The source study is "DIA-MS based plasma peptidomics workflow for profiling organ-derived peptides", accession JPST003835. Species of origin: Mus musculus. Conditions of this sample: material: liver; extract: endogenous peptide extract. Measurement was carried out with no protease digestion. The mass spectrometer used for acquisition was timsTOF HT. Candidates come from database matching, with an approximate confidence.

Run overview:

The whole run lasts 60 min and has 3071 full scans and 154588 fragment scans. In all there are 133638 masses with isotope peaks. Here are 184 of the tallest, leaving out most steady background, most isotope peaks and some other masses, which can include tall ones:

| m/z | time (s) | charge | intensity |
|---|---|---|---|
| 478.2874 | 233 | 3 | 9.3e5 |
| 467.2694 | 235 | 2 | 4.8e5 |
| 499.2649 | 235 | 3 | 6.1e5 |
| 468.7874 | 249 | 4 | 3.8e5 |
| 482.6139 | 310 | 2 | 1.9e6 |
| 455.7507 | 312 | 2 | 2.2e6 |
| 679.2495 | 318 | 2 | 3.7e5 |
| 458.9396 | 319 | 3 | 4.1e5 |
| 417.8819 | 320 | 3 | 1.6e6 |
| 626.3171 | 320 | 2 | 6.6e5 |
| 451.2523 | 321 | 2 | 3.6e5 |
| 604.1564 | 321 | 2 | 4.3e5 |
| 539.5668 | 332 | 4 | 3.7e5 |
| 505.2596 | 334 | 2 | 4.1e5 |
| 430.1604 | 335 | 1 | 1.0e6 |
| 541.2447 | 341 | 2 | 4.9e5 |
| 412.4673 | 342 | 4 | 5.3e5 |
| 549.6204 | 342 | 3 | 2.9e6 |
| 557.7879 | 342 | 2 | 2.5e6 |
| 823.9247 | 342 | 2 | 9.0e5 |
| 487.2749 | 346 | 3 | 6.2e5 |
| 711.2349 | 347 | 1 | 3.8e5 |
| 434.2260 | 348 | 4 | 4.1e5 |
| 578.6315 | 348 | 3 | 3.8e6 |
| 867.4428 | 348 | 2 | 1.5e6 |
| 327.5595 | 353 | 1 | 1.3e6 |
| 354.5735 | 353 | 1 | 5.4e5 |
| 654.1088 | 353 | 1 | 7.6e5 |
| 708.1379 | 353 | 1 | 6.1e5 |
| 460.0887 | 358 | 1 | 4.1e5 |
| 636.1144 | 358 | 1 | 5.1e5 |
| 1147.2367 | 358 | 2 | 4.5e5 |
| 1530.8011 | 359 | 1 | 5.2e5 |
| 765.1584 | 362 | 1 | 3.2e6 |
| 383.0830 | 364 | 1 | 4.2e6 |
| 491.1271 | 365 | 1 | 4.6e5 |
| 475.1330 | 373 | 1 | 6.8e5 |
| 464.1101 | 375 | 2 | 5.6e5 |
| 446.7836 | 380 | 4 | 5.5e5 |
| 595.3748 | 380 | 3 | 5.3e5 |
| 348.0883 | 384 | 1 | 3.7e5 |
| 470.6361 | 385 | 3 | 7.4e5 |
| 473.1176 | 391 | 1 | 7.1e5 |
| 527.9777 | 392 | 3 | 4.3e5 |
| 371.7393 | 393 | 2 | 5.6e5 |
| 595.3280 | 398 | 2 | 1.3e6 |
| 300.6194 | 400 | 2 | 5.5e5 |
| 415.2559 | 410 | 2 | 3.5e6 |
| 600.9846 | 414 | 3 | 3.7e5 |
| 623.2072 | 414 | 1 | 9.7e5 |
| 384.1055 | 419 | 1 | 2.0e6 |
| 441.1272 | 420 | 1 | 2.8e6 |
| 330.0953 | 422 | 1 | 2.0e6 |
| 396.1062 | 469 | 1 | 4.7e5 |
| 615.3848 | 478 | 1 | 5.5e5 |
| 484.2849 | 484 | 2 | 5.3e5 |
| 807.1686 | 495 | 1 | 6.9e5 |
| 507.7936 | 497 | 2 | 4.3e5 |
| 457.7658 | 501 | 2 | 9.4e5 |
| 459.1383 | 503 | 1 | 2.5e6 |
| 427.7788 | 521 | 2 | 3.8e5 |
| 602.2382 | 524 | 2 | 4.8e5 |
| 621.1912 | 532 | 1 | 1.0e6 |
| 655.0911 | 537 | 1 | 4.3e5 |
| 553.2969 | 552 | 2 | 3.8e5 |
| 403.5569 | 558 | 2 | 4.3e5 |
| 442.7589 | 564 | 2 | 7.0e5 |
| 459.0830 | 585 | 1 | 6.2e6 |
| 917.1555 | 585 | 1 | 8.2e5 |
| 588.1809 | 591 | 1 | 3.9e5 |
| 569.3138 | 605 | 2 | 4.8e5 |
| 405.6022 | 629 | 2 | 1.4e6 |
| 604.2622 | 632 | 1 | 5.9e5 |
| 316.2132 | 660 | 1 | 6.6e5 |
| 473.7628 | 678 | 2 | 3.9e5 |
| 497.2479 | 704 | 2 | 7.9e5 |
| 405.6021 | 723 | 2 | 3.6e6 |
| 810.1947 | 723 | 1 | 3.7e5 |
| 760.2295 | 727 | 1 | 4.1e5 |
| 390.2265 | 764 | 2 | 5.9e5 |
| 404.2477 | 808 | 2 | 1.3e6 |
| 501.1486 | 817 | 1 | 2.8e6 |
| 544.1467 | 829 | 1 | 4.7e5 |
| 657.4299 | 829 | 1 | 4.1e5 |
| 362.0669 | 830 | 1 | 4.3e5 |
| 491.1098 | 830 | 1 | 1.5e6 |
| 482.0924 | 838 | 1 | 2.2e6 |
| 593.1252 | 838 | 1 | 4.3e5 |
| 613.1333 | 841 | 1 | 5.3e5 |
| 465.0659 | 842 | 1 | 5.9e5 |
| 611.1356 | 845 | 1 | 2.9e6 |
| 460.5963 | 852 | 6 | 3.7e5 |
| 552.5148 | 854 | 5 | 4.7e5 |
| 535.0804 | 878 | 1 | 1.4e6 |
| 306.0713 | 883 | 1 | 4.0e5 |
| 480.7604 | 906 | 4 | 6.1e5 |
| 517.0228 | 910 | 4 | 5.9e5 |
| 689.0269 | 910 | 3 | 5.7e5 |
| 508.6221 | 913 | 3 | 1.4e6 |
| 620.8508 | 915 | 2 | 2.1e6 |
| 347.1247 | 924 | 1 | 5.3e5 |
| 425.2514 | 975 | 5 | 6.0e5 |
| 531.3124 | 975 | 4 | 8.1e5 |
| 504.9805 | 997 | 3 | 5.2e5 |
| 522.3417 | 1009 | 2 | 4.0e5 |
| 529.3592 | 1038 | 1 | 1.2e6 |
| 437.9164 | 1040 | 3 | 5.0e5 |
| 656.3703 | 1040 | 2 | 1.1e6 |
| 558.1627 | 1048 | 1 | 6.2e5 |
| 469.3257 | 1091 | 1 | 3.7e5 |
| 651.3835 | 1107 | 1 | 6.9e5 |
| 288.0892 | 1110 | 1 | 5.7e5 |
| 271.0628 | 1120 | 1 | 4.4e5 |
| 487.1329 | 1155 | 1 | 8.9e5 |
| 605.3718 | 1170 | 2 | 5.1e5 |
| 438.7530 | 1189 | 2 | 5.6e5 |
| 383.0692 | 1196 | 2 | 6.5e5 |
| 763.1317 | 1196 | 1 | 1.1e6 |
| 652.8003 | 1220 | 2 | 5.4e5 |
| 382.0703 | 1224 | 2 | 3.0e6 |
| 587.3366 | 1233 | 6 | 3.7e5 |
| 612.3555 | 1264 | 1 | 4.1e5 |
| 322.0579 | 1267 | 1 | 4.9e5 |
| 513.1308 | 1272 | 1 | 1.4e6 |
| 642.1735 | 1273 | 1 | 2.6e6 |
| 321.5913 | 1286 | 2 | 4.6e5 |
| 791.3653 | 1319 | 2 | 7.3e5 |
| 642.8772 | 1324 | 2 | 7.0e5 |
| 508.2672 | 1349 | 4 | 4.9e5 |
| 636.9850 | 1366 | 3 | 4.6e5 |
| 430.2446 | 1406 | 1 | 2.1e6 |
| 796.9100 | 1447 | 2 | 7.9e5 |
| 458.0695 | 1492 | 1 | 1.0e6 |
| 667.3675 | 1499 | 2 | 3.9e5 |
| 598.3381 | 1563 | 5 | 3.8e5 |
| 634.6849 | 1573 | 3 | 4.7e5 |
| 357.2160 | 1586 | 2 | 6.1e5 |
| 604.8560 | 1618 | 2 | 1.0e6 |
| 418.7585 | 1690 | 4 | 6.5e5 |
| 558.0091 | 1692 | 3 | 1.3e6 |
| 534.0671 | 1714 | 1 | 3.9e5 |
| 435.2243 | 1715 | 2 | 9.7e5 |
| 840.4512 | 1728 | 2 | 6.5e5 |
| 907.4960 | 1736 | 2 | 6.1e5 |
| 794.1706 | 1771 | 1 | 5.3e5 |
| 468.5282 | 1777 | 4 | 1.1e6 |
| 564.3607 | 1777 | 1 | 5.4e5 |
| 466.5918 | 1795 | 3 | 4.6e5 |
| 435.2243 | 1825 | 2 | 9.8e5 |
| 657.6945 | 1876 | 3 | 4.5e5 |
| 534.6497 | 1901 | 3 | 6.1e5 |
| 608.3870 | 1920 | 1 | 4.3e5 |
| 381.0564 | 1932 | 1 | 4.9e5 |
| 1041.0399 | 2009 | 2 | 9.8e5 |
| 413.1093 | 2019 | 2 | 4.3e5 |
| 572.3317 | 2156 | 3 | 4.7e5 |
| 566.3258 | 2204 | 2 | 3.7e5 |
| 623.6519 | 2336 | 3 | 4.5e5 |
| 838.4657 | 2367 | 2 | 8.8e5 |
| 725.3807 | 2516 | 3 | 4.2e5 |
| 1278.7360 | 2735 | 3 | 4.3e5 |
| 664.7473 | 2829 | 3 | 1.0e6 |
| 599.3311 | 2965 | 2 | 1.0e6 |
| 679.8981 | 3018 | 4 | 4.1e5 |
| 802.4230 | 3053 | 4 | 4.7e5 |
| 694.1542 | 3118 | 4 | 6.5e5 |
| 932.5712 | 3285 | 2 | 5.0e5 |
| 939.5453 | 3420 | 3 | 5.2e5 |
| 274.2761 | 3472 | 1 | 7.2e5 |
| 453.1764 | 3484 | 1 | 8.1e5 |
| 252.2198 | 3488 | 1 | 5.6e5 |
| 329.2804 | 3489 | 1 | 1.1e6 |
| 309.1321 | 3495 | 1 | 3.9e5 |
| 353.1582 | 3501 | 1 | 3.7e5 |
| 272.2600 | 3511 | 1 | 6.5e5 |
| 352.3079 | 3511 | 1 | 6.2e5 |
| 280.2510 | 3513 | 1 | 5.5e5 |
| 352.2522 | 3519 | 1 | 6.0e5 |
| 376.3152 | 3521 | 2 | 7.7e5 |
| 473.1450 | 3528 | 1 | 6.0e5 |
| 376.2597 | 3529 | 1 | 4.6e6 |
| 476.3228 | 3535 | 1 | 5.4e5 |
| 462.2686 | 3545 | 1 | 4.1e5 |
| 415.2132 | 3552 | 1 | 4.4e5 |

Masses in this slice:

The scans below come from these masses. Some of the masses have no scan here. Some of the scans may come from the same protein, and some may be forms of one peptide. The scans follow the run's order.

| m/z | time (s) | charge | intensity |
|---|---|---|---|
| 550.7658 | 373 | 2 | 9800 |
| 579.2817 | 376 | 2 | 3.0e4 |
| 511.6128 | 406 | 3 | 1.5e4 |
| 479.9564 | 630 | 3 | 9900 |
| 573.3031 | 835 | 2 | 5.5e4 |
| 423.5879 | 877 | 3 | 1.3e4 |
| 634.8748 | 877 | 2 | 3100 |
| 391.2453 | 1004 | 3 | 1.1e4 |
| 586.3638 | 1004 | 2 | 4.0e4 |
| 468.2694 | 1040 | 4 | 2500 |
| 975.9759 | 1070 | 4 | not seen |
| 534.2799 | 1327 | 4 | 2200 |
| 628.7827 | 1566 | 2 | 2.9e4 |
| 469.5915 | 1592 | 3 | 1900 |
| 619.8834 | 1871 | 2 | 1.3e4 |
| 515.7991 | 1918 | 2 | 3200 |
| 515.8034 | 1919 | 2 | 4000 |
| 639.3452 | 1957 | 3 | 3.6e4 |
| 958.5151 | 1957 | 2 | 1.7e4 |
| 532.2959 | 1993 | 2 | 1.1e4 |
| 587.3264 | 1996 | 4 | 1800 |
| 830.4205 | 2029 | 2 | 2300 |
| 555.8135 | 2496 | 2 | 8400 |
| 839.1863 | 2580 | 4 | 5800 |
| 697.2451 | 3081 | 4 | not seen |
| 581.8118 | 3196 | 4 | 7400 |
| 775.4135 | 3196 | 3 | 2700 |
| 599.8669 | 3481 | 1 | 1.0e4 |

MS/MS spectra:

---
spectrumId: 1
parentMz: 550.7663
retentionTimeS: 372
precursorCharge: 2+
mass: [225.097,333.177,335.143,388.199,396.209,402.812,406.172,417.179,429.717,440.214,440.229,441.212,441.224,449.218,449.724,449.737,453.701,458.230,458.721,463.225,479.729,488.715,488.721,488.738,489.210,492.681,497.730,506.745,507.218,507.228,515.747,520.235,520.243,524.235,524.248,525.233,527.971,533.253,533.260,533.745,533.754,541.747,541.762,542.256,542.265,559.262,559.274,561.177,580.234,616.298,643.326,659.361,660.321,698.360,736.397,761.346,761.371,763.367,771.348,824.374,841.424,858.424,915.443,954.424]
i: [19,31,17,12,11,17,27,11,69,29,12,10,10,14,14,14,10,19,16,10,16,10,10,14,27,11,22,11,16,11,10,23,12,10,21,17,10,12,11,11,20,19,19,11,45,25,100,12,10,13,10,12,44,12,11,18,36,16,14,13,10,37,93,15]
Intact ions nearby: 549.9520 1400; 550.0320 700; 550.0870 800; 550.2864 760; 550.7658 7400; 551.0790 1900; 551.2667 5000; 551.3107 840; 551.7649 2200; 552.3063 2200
Sequences that fit:
  ANGPTTPEADK (very strong, 99%)
From: Glutamate dehydrogenase 1, mitochondrial (Glud1, P26443)
Peak annotations: y3 333.18, y5 559.27, y6 660.32, y7 761.37, y8 858.42, y8(2+) 429.72, y9 915.44, y9(2+) 458.23, b5 441.21, b6 542.26, b10 954.42, y9-18(2+) 449.22, b3-18 225.10, b6-18 524.25, b6-17 525.23, prec-18(2+) 541.76, y9-18(2+) M+1 449.72

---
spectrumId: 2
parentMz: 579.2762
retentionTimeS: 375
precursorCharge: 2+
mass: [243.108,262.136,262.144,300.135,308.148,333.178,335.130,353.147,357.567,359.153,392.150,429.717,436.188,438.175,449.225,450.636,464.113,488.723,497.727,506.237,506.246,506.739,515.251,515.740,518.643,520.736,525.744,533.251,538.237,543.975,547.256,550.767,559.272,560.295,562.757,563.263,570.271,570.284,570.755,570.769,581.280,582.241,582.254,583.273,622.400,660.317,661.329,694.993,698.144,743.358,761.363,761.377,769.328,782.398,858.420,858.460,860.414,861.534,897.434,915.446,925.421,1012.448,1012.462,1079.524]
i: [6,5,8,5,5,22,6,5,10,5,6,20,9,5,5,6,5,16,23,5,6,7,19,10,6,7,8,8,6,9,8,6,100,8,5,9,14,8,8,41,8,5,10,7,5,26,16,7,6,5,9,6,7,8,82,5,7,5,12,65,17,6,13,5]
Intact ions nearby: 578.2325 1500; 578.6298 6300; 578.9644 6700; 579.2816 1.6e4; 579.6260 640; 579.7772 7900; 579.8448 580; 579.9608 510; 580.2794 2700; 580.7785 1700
Relative to scan 1, the neutral mass is about 57.02 Da heavier. Shared peaks include that scan's y3, y5, y6, y7, y8, y8(2+) and y9.
Sequences that fit:
  GANGPTTPEADK (very strong, 99%)
From: Glutamate dehydrogenase 1, mitochondrial (Glud1, P26443)
Peak annotations: y2 262.14, y3 333.18, y5 559.27, y6 660.32, y7 761.36, y8 858.42, y8(2+) 429.72, y9 915.45, y10(2+) 515.25, y11(2+) 550.77, b3 243.11, b4 300.14, y7-18 743.36, y9-18 897.43, y9-18(2+) 449.23, y10-17 1012.46, y10-18(2+) 506.24, y10-17(2+) 506.74, b7-17 582.25, prec-18(2+) 570.27, prec-17(2+) 570.76

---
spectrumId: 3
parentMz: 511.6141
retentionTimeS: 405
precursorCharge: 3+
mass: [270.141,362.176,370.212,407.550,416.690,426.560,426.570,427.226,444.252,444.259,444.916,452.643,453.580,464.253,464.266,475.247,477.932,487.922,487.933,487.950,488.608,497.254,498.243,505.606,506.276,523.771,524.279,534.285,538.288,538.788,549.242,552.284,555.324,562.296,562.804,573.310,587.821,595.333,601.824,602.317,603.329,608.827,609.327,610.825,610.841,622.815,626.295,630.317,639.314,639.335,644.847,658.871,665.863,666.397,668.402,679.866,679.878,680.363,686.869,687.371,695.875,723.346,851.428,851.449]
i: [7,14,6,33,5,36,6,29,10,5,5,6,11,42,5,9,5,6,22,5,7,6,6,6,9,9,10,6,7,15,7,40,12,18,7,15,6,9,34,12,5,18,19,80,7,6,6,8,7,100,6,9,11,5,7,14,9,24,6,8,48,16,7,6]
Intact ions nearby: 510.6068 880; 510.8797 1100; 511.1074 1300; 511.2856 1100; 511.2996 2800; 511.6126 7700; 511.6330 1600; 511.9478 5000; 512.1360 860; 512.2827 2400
Sequences that fit:
  AALGPGSKKPEGAGHVG (very strong, 99%)
From: RIKEN cDNA 2200002D01 gene (2200002D01Rik, Q9D809)
Peak annotations: y6 497.25, y7 626.30, y8 723.35, y8(2+) 362.18, y9 851.43, y12(2+) 562.30, y13(2+) 610.83, y14(2+) 639.34, y14(3+) 426.56, y15(2+) 695.88, y15(3+) 464.25, y16(3+) 487.93, b15(2+) 679.87, y13-18(2+) 601.82, y15-18(2+) 686.87, y15-17(2+) 687.37, b12-17(2+) 538.79, prec-18(3+) 505.61, internal PGSK 370.21, internal PEGAGH 549.24

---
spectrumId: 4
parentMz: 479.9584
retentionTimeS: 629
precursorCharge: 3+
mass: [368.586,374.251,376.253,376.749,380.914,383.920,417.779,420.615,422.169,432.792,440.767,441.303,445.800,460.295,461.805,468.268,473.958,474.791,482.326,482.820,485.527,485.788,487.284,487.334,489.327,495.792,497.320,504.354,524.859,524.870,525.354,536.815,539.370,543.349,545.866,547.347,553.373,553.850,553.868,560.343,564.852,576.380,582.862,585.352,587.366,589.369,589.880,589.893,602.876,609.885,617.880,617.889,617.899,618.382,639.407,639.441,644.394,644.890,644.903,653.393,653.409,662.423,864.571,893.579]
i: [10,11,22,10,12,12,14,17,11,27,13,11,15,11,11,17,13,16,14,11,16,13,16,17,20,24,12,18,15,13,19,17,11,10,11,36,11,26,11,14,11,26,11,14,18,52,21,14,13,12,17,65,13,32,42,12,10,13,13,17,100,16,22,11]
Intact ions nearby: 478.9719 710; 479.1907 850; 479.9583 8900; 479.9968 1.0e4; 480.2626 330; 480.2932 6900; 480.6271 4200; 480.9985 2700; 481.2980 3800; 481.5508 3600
Sequences that fit:
  APRVKAKIIAEGAN (very strong, 99%)
From: Glutamate dehydrogenase 1, mitochondrial (Glud1, P26443)
Peak annotations: b7(2+) 376.25, b8 864.57, b8(2+) 432.79, b9(2+) 489.33, b10(2+) 524.86, b11(2+) 589.37, b12(2+) 617.89, b13(2+) 653.41, b13-18(2+) 644.39, b13-17(2+) 644.89, prec-18(3+) 473.96

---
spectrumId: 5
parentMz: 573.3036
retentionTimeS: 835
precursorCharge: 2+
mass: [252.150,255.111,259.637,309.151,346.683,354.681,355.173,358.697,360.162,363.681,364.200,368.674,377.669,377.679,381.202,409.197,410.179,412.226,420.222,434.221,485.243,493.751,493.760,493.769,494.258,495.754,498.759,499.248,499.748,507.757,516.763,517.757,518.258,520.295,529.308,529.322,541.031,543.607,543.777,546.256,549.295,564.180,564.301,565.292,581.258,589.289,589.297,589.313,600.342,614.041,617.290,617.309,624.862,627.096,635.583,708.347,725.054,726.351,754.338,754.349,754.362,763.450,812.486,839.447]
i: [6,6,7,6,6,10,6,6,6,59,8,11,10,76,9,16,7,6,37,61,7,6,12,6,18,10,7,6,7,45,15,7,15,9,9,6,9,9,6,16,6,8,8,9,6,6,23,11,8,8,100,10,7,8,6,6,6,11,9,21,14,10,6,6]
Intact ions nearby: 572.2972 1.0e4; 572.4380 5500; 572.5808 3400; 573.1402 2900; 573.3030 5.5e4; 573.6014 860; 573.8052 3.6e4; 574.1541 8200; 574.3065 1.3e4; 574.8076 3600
Sequences that fit:
  RDHHAHLFL (very strong, 99%)
From: 4-aminobutyrate aminotransferase, mitochondrial (Abat, P61922)
Peak annotations: y4 529.31, y5 600.34, b3 409.20, b4 546.26, b5 617.29, b5(2+) 309.15, b6 754.35, b6(2+) 377.68, b7(2+) 434.22, b8(2+) 507.76, b2-17 255.11, b6-18(2+) 368.67, b8-18(2+) 498.76, b8-17(2+) 499.25, a3 381.20, a4 518.26, a5 589.30, a6 726.35, prec-18(2+) 564.30, b8-17(2+) M+1 499.75

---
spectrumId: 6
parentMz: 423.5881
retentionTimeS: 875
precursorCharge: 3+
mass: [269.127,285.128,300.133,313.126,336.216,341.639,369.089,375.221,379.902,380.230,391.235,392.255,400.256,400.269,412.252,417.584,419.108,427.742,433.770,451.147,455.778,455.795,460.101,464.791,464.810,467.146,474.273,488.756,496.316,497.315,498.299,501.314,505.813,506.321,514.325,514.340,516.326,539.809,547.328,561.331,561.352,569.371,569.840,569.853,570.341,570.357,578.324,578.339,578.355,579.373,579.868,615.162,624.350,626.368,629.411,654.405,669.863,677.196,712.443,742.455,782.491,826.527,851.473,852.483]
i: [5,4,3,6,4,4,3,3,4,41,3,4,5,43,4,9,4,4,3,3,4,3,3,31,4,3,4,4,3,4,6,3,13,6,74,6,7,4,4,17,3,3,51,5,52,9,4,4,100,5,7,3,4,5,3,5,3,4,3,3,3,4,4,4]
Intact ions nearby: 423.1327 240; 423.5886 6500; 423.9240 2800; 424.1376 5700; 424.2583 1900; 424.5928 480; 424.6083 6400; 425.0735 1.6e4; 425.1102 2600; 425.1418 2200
Sequences that fit:
  [Acetyl]-AQVEKRGGLLR (very strong, 99%)
From: Armadillo-like helical domain-containing protein 3 (Armh3, Q6PD19)
Peak annotations: y7(2+) 400.27, y8(2+) 464.79, y9(2+) 514.33, y10(2+) 578.36, y6-17 654.41, y9-17(2+) 505.81, y10-17(2+) 569.84, prec-18(3+) 417.58, y10-17(2+) M+1 570.34

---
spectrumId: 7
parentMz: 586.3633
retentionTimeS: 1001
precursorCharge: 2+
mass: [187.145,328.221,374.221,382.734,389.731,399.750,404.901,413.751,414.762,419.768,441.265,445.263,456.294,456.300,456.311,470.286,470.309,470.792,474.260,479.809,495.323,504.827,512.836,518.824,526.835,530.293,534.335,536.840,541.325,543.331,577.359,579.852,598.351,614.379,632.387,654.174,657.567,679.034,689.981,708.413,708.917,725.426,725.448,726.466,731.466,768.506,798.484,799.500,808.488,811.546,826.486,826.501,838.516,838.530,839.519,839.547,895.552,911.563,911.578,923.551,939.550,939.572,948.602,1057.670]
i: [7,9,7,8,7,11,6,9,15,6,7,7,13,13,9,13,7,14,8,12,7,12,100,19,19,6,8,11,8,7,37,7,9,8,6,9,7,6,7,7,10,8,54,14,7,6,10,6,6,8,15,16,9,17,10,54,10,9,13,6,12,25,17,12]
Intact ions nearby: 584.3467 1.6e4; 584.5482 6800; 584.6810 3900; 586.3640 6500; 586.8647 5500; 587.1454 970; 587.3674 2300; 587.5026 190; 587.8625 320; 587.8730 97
Sequences that fit:
  NVARVGKTLLT (very strong, 99%)
From: 4-aminobutyrate aminotransferase, mitochondrial (Abat, P61922)
Peak annotations: y6 632.39, y7 731.47, y9(2+) 479.81, y10 1057.67, b4 441.27, b7 725.45, b8 826.49, b8(2+) 413.75, b9 939.57, b9(2+) 470.29, b10(2+) 526.84, y3-18 328.22, y6-18 614.38, y9-18(2+) 470.79, b7-17 708.41, b8-18 808.49, a9 911.58, prec-18(2+) 577.36

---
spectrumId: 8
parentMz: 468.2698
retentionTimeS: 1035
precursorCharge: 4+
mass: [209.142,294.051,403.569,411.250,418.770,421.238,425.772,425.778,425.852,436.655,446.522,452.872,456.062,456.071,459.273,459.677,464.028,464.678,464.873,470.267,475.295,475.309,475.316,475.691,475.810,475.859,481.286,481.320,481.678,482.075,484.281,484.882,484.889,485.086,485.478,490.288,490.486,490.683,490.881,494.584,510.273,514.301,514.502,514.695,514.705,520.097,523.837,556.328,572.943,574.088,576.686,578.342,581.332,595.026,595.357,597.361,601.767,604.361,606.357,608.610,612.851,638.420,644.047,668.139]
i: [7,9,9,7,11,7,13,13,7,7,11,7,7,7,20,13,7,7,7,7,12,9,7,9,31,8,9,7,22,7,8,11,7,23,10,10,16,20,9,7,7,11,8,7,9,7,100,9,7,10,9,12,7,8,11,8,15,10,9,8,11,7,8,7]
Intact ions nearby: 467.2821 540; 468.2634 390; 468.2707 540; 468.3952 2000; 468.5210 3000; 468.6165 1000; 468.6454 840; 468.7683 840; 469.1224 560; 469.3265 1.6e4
Sequences that fit: no peptide assigned

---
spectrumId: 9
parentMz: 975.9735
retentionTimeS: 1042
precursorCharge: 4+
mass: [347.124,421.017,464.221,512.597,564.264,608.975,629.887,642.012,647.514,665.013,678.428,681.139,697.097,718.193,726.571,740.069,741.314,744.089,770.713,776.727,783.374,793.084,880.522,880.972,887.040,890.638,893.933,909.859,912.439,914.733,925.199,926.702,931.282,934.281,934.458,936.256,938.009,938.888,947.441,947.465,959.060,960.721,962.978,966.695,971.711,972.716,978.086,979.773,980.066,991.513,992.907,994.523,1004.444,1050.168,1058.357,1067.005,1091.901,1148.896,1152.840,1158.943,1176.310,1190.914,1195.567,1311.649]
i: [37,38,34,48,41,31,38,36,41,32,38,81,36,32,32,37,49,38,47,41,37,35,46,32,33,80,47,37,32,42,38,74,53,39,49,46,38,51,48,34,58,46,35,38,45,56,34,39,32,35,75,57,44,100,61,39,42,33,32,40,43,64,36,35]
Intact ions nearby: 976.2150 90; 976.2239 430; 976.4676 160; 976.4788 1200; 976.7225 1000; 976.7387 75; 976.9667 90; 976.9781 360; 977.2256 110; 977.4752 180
Sequences that fit: none found

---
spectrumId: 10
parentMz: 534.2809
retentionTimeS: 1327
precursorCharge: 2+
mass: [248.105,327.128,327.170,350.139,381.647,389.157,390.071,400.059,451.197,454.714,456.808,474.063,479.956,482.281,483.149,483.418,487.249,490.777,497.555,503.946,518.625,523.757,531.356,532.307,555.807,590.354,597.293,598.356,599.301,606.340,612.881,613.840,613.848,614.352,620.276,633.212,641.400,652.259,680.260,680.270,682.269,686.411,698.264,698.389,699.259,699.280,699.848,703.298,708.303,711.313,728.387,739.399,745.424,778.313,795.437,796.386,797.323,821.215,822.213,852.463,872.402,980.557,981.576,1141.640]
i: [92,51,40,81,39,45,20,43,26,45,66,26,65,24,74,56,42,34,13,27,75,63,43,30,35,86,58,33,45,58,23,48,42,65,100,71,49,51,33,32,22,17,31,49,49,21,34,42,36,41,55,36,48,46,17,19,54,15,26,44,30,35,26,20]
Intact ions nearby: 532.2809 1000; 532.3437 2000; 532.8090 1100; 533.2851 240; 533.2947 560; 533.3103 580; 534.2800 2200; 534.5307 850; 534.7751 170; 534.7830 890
Sequences that fit: no peptide assigned

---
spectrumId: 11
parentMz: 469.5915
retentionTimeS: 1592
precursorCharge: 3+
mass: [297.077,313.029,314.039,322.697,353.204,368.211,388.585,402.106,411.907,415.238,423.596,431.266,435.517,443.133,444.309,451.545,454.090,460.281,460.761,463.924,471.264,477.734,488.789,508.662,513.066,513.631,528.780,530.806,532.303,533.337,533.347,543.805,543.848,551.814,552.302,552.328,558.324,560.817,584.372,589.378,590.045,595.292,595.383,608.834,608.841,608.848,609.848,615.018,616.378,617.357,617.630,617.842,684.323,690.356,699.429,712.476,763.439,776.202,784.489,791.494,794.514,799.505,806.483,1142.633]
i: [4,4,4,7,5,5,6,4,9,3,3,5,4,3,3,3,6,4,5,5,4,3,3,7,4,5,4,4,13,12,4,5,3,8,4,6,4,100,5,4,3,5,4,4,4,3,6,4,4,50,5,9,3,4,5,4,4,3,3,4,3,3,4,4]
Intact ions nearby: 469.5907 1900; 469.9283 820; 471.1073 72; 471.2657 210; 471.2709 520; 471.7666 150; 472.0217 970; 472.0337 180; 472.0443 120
Sequences that fit:
  [Acetyl]-MLGSGFKAERLR (very strong, 99%)
From: IST1 homolog (Ist1, Q9CX00)
Peak annotations: y3 444.31, y5(2+) 322.70, y7(2+) 460.28, y8(2+) 488.79, y9(2+) 532.30, y10(2+) 560.82, y11(2+) 617.36, y11(3+) 411.91, y10-18(2+) 551.81, y10-17(2+) 552.30, y11-17(2+) 608.84, prec-17(3+) 463.92

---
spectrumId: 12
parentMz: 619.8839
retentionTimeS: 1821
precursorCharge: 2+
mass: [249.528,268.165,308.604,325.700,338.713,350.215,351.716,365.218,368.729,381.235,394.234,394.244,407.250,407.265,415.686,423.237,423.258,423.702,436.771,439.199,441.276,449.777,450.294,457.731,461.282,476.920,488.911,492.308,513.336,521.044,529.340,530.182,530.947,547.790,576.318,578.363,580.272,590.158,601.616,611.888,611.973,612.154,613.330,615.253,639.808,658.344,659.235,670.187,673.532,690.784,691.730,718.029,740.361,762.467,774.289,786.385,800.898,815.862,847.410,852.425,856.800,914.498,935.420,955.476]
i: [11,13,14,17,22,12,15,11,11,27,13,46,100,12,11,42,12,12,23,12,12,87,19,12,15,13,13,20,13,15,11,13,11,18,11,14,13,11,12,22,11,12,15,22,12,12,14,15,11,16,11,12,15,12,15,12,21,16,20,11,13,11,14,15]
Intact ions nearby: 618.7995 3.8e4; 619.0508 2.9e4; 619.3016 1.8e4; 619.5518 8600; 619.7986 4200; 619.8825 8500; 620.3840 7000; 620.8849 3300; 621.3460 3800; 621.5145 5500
Sequences that fit: unassigned

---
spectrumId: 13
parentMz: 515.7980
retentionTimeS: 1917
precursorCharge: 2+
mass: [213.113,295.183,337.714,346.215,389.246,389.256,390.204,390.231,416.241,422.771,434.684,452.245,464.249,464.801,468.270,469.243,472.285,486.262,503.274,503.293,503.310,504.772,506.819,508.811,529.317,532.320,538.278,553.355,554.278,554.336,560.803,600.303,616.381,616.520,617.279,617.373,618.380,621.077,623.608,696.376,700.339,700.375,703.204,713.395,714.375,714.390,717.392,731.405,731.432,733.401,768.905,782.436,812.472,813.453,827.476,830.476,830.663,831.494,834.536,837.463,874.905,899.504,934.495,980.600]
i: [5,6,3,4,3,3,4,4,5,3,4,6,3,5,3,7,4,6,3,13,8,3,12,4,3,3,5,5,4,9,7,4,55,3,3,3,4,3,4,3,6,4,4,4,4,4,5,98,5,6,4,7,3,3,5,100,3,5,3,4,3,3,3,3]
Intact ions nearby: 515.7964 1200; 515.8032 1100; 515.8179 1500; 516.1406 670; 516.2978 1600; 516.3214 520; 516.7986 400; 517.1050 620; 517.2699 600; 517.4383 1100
Sequences that fit:
  SLVDLNTRL (very strong, 99%)
From: Mitochondrial amidoxime reducing component 2 (Mtarc2, Q922Q1)
Peak annotations: y3 389.25, y4 503.29, y5 616.38, y6 731.41, y7 830.48, y8(2+) 472.29, b8 899.50, y4-17 486.26, y6-18 713.40, y6-17 714.38, y7-18 812.47, y7-17 813.45

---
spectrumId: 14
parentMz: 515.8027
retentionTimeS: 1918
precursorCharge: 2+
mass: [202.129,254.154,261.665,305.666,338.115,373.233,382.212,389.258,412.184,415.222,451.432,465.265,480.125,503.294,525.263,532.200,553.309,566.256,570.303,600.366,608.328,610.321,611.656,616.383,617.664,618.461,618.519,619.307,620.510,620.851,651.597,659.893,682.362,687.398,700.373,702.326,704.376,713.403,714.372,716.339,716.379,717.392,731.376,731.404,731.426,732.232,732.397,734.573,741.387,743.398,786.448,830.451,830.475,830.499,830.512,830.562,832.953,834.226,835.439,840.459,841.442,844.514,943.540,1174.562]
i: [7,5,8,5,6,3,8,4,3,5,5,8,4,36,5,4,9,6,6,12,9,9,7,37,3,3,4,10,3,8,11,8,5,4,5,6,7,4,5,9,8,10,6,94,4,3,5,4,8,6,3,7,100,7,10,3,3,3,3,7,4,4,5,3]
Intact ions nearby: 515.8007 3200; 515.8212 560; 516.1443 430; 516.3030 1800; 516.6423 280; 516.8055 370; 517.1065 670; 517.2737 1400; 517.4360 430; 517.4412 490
Same precursor as scan 13 and at about the same time. Shared peaks include scan 13's y4, y5, y6 and y7.
Sequences that fit:
  SLVDLNTRL (very strong, 99%)
From: Mitochondrial amidoxime reducing component 2 (Mtarc2, Q922Q1)
Peak annotations: y3 389.26, y4 503.29, y5 616.38, y6 731.40, y7 830.48, y8 943.54, b4 415.22, b7 743.40, y6-18 713.40, y6-17 714.37

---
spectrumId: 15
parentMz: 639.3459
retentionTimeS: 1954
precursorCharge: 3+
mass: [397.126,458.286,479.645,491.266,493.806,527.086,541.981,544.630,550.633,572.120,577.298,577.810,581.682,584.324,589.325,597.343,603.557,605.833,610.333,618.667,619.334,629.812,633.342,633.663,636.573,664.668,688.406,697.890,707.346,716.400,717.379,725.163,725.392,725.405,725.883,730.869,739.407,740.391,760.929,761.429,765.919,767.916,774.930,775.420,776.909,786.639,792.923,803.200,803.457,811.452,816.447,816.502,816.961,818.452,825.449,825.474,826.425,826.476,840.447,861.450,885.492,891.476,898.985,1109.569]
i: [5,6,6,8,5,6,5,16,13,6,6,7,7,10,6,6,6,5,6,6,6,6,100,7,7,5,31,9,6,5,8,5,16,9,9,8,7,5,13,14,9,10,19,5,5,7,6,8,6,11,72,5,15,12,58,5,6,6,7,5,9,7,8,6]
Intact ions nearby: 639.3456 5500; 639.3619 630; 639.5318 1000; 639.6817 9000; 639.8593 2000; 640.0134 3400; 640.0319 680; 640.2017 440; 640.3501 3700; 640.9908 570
Sequences that fit:
  AIEKVFKVYNEAGVTFT (strong, 90%)
From: Glutamate dehydrogenase 1, mitochondrial (Glud1, P26443)
Peak annotations: b6 688.41, b7 816.50, b8(2+) 458.29, b13(2+) 725.39, b14(2+) 774.93, b15(2+) 825.45, b16(2+) 898.99, y6-18 577.30, y14-18(2+) 792.92, b14-18(2+) 765.92, b15-18(2+) 816.45, prec-18(3+) 633.34, prec-17(3+) 633.66

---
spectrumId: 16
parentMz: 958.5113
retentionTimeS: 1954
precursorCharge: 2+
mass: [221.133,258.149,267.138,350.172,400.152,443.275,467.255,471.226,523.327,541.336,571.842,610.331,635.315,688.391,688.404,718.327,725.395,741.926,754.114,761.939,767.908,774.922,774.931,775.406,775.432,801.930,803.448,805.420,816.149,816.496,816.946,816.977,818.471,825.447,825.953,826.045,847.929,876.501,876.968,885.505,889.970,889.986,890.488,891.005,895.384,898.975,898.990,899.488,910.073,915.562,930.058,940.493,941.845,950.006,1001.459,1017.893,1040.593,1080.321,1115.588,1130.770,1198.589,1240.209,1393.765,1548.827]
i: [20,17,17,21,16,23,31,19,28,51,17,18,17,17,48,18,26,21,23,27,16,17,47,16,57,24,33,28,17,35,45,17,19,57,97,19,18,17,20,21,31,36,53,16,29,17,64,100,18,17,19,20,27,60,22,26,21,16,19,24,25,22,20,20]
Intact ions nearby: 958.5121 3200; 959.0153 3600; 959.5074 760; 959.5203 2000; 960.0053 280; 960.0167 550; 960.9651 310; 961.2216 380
The same neutral mass as scan 15, at another charge and at about the same time. The peaks in common include that scan's b6, b7, b13(2+), b14(2+), b15(2+) and b16(2+).
Sequences that fit:
  AIEKVFKVYNEAGVTFT (very strong, 99%)
From: Glutamate dehydrogenase 1, mitochondrial (Glud1, P26443)
Peak annotations: y2 267.14, y4 467.26, y9 1001.46, y14(2+) 801.93, b5 541.34, b6 688.40, b7 816.50, b8 915.56, b13(2+) 725.40, b14 1548.83, b14(2+) 774.92, b15(2+) 825.45, b16(2+) 898.99, y3-18 350.17, b5-18 523.33, b15-17(2+) 816.95, b16-18(2+) 889.97, prec-17(2+) 950.01, b15(2+) M+1 825.95, b16(2+) M+1 899.49

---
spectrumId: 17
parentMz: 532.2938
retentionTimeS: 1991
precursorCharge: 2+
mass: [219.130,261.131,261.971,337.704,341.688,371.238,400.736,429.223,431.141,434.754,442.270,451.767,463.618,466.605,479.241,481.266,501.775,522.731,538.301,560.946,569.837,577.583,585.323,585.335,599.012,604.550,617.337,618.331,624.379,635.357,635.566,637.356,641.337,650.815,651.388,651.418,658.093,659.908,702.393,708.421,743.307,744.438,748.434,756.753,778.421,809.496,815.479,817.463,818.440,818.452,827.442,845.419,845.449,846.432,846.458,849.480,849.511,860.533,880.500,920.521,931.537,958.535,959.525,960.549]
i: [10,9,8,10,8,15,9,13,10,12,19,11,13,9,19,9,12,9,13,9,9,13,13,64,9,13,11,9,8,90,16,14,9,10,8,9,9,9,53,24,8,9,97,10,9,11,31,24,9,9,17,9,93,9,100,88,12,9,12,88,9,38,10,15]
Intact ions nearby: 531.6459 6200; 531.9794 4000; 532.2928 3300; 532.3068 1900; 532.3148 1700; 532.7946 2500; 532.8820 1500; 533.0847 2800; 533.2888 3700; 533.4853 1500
Sequences that fit:
  [Acetyl]-TATLRPYLS (very strong, 99%)
From: Actin-related protein 2/3 complex subunit 4 (Arpc4, P59999)
Peak annotations: y2 219.13, y5 635.36, y6 748.43, y7 849.48, y8 920.52, b5 585.34, b7 845.45, b8 958.54, y5-18 617.34, y5-17 618.33, b7-18 827.44, internal TLR 371.24, b7 M+1 846.46

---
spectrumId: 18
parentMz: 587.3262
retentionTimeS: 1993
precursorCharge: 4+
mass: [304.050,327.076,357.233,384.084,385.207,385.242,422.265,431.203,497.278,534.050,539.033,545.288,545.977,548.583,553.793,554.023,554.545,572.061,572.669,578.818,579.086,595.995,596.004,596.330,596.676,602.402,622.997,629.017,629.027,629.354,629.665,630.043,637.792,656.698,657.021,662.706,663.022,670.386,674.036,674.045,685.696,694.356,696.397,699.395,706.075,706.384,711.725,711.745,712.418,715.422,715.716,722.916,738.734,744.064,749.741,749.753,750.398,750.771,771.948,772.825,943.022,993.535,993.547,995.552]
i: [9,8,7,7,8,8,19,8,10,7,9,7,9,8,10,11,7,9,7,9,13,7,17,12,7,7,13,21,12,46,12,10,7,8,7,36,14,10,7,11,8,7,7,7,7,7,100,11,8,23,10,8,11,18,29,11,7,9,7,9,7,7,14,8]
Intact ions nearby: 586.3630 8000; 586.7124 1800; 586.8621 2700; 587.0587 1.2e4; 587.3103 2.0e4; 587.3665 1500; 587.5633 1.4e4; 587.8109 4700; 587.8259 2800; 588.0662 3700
Sequences that fit:
  VNFTVDQIRAIMDKKANIRN (very strong, 99%)
From: Elongation factor 2 (Eef2, P58252)
Peak annotations: y6 715.42, y7(2+) 422.27, y9(2+) 545.29, y13(2+) 771.95, y15(3+) 596.00, y16(2+) 943.02, y16(3+) 629.02, y17(2+) 993.55, y17(3+) 662.71, y17(4+) 497.28, y18(3+) 711.73, y19(3+) 749.74, b11(2+) 629.35, b19(3+) 738.73, y15(3+) M+1 596.33

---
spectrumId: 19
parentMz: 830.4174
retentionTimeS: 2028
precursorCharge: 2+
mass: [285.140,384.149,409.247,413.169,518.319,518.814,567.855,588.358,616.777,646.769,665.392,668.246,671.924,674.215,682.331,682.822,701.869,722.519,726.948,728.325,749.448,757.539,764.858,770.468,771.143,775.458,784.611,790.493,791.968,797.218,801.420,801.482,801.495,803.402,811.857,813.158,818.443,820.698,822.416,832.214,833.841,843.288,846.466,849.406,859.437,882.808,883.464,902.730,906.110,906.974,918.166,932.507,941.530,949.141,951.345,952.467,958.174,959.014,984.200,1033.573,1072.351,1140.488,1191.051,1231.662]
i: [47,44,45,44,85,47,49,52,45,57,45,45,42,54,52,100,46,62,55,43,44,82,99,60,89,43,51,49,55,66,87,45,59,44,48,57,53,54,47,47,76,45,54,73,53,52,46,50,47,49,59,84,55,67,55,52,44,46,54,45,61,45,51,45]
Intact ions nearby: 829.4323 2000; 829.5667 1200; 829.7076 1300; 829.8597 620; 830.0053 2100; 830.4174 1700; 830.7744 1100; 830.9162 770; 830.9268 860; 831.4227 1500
Sequences that fit:
  EGANGPTTPEADKIFL (strong, 90%)
From: Glutamate dehydrogenase 1, mitochondrial (Glud1, P26443)
Peak annotations: y8 932.51, y11 1231.66, y13(2+) 701.87, b8 728.33, b12 1140.49, b14-18(2+) 682.33, b14-17(2+) 682.82

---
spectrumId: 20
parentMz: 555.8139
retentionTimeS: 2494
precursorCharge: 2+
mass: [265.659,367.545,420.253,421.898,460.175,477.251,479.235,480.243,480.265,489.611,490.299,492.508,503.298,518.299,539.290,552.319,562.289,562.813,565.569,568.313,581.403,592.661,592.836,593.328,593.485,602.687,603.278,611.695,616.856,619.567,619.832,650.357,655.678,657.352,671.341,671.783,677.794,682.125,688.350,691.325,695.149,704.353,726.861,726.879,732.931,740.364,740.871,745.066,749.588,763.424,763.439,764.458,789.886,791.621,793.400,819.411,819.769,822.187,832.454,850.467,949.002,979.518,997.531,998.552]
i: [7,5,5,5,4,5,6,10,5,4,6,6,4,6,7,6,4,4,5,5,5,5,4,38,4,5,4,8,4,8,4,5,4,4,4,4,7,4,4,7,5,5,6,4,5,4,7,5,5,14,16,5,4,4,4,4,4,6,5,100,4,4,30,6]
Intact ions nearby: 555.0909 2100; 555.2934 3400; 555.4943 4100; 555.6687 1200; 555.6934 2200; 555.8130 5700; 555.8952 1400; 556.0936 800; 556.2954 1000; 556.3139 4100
Sequences that fit:
  IFSGILADFK (very strong, 99%)
From: 4-aminobutyrate aminotransferase, mitochondrial (Abat, P61922)
Peak annotations: y4 480.24, y5 593.33, y7 763.44, y8 850.47, y9 997.53, b5 518.30, y8-18 832.45, y9-18 979.52, a5 490.30

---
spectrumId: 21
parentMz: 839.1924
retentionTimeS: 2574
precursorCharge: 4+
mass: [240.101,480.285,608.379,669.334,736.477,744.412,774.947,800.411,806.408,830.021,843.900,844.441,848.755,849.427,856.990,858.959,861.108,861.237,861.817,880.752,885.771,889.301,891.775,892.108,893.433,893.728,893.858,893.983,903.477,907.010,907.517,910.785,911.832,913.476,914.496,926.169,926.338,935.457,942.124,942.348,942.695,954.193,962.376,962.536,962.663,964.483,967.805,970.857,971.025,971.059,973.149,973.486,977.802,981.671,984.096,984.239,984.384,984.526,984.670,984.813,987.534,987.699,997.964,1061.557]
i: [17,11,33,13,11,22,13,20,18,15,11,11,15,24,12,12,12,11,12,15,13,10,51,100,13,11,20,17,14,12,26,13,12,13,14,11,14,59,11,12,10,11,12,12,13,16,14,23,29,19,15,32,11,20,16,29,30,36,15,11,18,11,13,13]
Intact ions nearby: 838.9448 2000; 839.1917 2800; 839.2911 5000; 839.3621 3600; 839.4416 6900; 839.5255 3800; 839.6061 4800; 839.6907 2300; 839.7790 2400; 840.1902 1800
Sequences that fit: unknown

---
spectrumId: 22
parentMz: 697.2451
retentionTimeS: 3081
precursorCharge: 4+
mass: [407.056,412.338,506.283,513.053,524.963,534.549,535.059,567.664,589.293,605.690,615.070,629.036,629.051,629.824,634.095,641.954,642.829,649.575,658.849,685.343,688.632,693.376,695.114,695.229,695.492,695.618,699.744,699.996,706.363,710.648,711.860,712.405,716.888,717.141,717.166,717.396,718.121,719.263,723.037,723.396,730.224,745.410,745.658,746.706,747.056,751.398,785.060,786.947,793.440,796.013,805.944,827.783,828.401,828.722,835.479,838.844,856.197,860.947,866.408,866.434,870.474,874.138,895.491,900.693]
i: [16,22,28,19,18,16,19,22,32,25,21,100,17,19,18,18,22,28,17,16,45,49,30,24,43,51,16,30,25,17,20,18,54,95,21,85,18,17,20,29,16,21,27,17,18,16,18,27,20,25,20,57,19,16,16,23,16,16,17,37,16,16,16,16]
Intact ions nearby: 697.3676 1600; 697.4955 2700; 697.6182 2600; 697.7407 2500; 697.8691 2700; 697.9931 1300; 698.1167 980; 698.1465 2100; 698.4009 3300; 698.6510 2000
Sequences that fit: unassigned

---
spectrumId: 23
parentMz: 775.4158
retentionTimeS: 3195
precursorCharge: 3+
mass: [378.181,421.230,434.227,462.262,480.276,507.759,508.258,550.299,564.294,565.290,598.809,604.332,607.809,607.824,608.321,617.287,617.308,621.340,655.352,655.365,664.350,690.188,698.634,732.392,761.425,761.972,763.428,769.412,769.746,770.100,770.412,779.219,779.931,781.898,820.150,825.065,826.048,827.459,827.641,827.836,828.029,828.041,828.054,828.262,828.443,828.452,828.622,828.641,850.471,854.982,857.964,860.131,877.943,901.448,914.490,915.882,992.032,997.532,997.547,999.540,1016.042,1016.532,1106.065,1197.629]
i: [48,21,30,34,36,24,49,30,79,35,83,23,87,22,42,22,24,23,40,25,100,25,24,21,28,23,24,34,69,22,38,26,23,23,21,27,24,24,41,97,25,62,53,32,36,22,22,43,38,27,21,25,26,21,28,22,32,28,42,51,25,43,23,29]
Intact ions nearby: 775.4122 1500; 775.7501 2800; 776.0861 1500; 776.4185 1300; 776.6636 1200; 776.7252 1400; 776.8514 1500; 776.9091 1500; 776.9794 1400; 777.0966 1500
Compared with scan 5, this peptide measures about 1178.63 Da heavier. Recurring here: scan 5's b5, b7(2+) and b8(2+).
Sequences that fit:
  RDHHAHLFLSIFSGILADFK (strong, 90%)
From: 4-aminobutyrate aminotransferase, mitochondrial (Abat, P61922)
Peak annotations: y7 763.43, y8 850.47, y9 997.53, y11 1197.63, b5 617.29, b7(2+) 434.23, b8(2+) 507.76, b9(2+) 564.29, b10(2+) 607.81, b11(2+) 664.35, b18(2+) 1016.04, b10-18(2+) 598.81, b11-18(2+) 655.35, b16-17(2+) 914.49, prec-18(3+) 769.41, prec-17(3+) 769.75

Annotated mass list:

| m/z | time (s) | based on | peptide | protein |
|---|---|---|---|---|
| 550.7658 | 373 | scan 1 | ANGPTTPEADK | Glud1 |
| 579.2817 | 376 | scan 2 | GANGPTTPEADK | Glud1 |
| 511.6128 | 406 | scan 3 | AALGPGSKKPEGAGHVG | RIKEN cDNA 2200002D01 gene (Q9D809) |
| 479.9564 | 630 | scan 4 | APRVKAKIIAEGAN | Glud1 |
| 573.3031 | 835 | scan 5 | RDHHAHLFL | Abat |
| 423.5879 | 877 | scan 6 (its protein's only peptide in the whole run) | [Acetyl]-AQVEKRGGLLR | Armh3 (rests on one peptide) |
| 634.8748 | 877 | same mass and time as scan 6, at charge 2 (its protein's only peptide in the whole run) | [Acetyl]-AQVEKRGGLLR | Armh3 (rests on one peptide) |
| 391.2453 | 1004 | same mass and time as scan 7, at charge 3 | NVARVGKTLLT | Abat |
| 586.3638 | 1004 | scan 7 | NVARVGKTLLT | Abat |
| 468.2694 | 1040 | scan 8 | not assigned | - |
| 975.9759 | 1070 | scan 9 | not assigned | - |
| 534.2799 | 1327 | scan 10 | not assigned | - |
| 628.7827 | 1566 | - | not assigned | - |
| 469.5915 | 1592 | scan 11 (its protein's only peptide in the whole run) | [Acetyl]-MLGSGFKAERLR | Ist1 (rests on one peptide) |
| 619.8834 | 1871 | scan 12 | not assigned | - |
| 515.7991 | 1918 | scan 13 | SLVDLNTRL | Mtarc2 |
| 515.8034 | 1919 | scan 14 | SLVDLNTRL | Mtarc2 |
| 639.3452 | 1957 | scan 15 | AIEKVFKVYNEAGVTFT | Glud1 |
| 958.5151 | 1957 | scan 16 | AIEKVFKVYNEAGVTFT | Glud1 |
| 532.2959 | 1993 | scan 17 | [Acetyl]-TATLRPYLS | Arpc4 |
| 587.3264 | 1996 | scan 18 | VNFTVDQIRAIMDKKANIRN | Eef2 |
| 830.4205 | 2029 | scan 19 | EGANGPTTPEADKIFL | Glud1 |
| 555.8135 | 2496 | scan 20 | IFSGILADFK | Abat |
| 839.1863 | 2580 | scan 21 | not assigned | - |
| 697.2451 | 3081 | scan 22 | not assigned | - |
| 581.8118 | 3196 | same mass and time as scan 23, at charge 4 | RDHHAHLFLSIFSGILADFK | Abat |
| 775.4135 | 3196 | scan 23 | RDHHAHLFLSIFSGILADFK | Abat |
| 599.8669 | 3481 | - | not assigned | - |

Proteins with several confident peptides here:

- Scans 1, 2, 4, 15, 16 and 19: 5 peptides of Glutamate dehydrogenase 1, mitochondrial (Glud1, P26443). These scans cover residues 393-418 and 542-558 of its 558 residues.
- Scans 5, 7, 20 and 23: 4 peptides of 4-aminobutyrate aminotransferase, mitochondrial (Abat, P61922). These scans cover residues 407-417 and 481-500 of its 500 residues.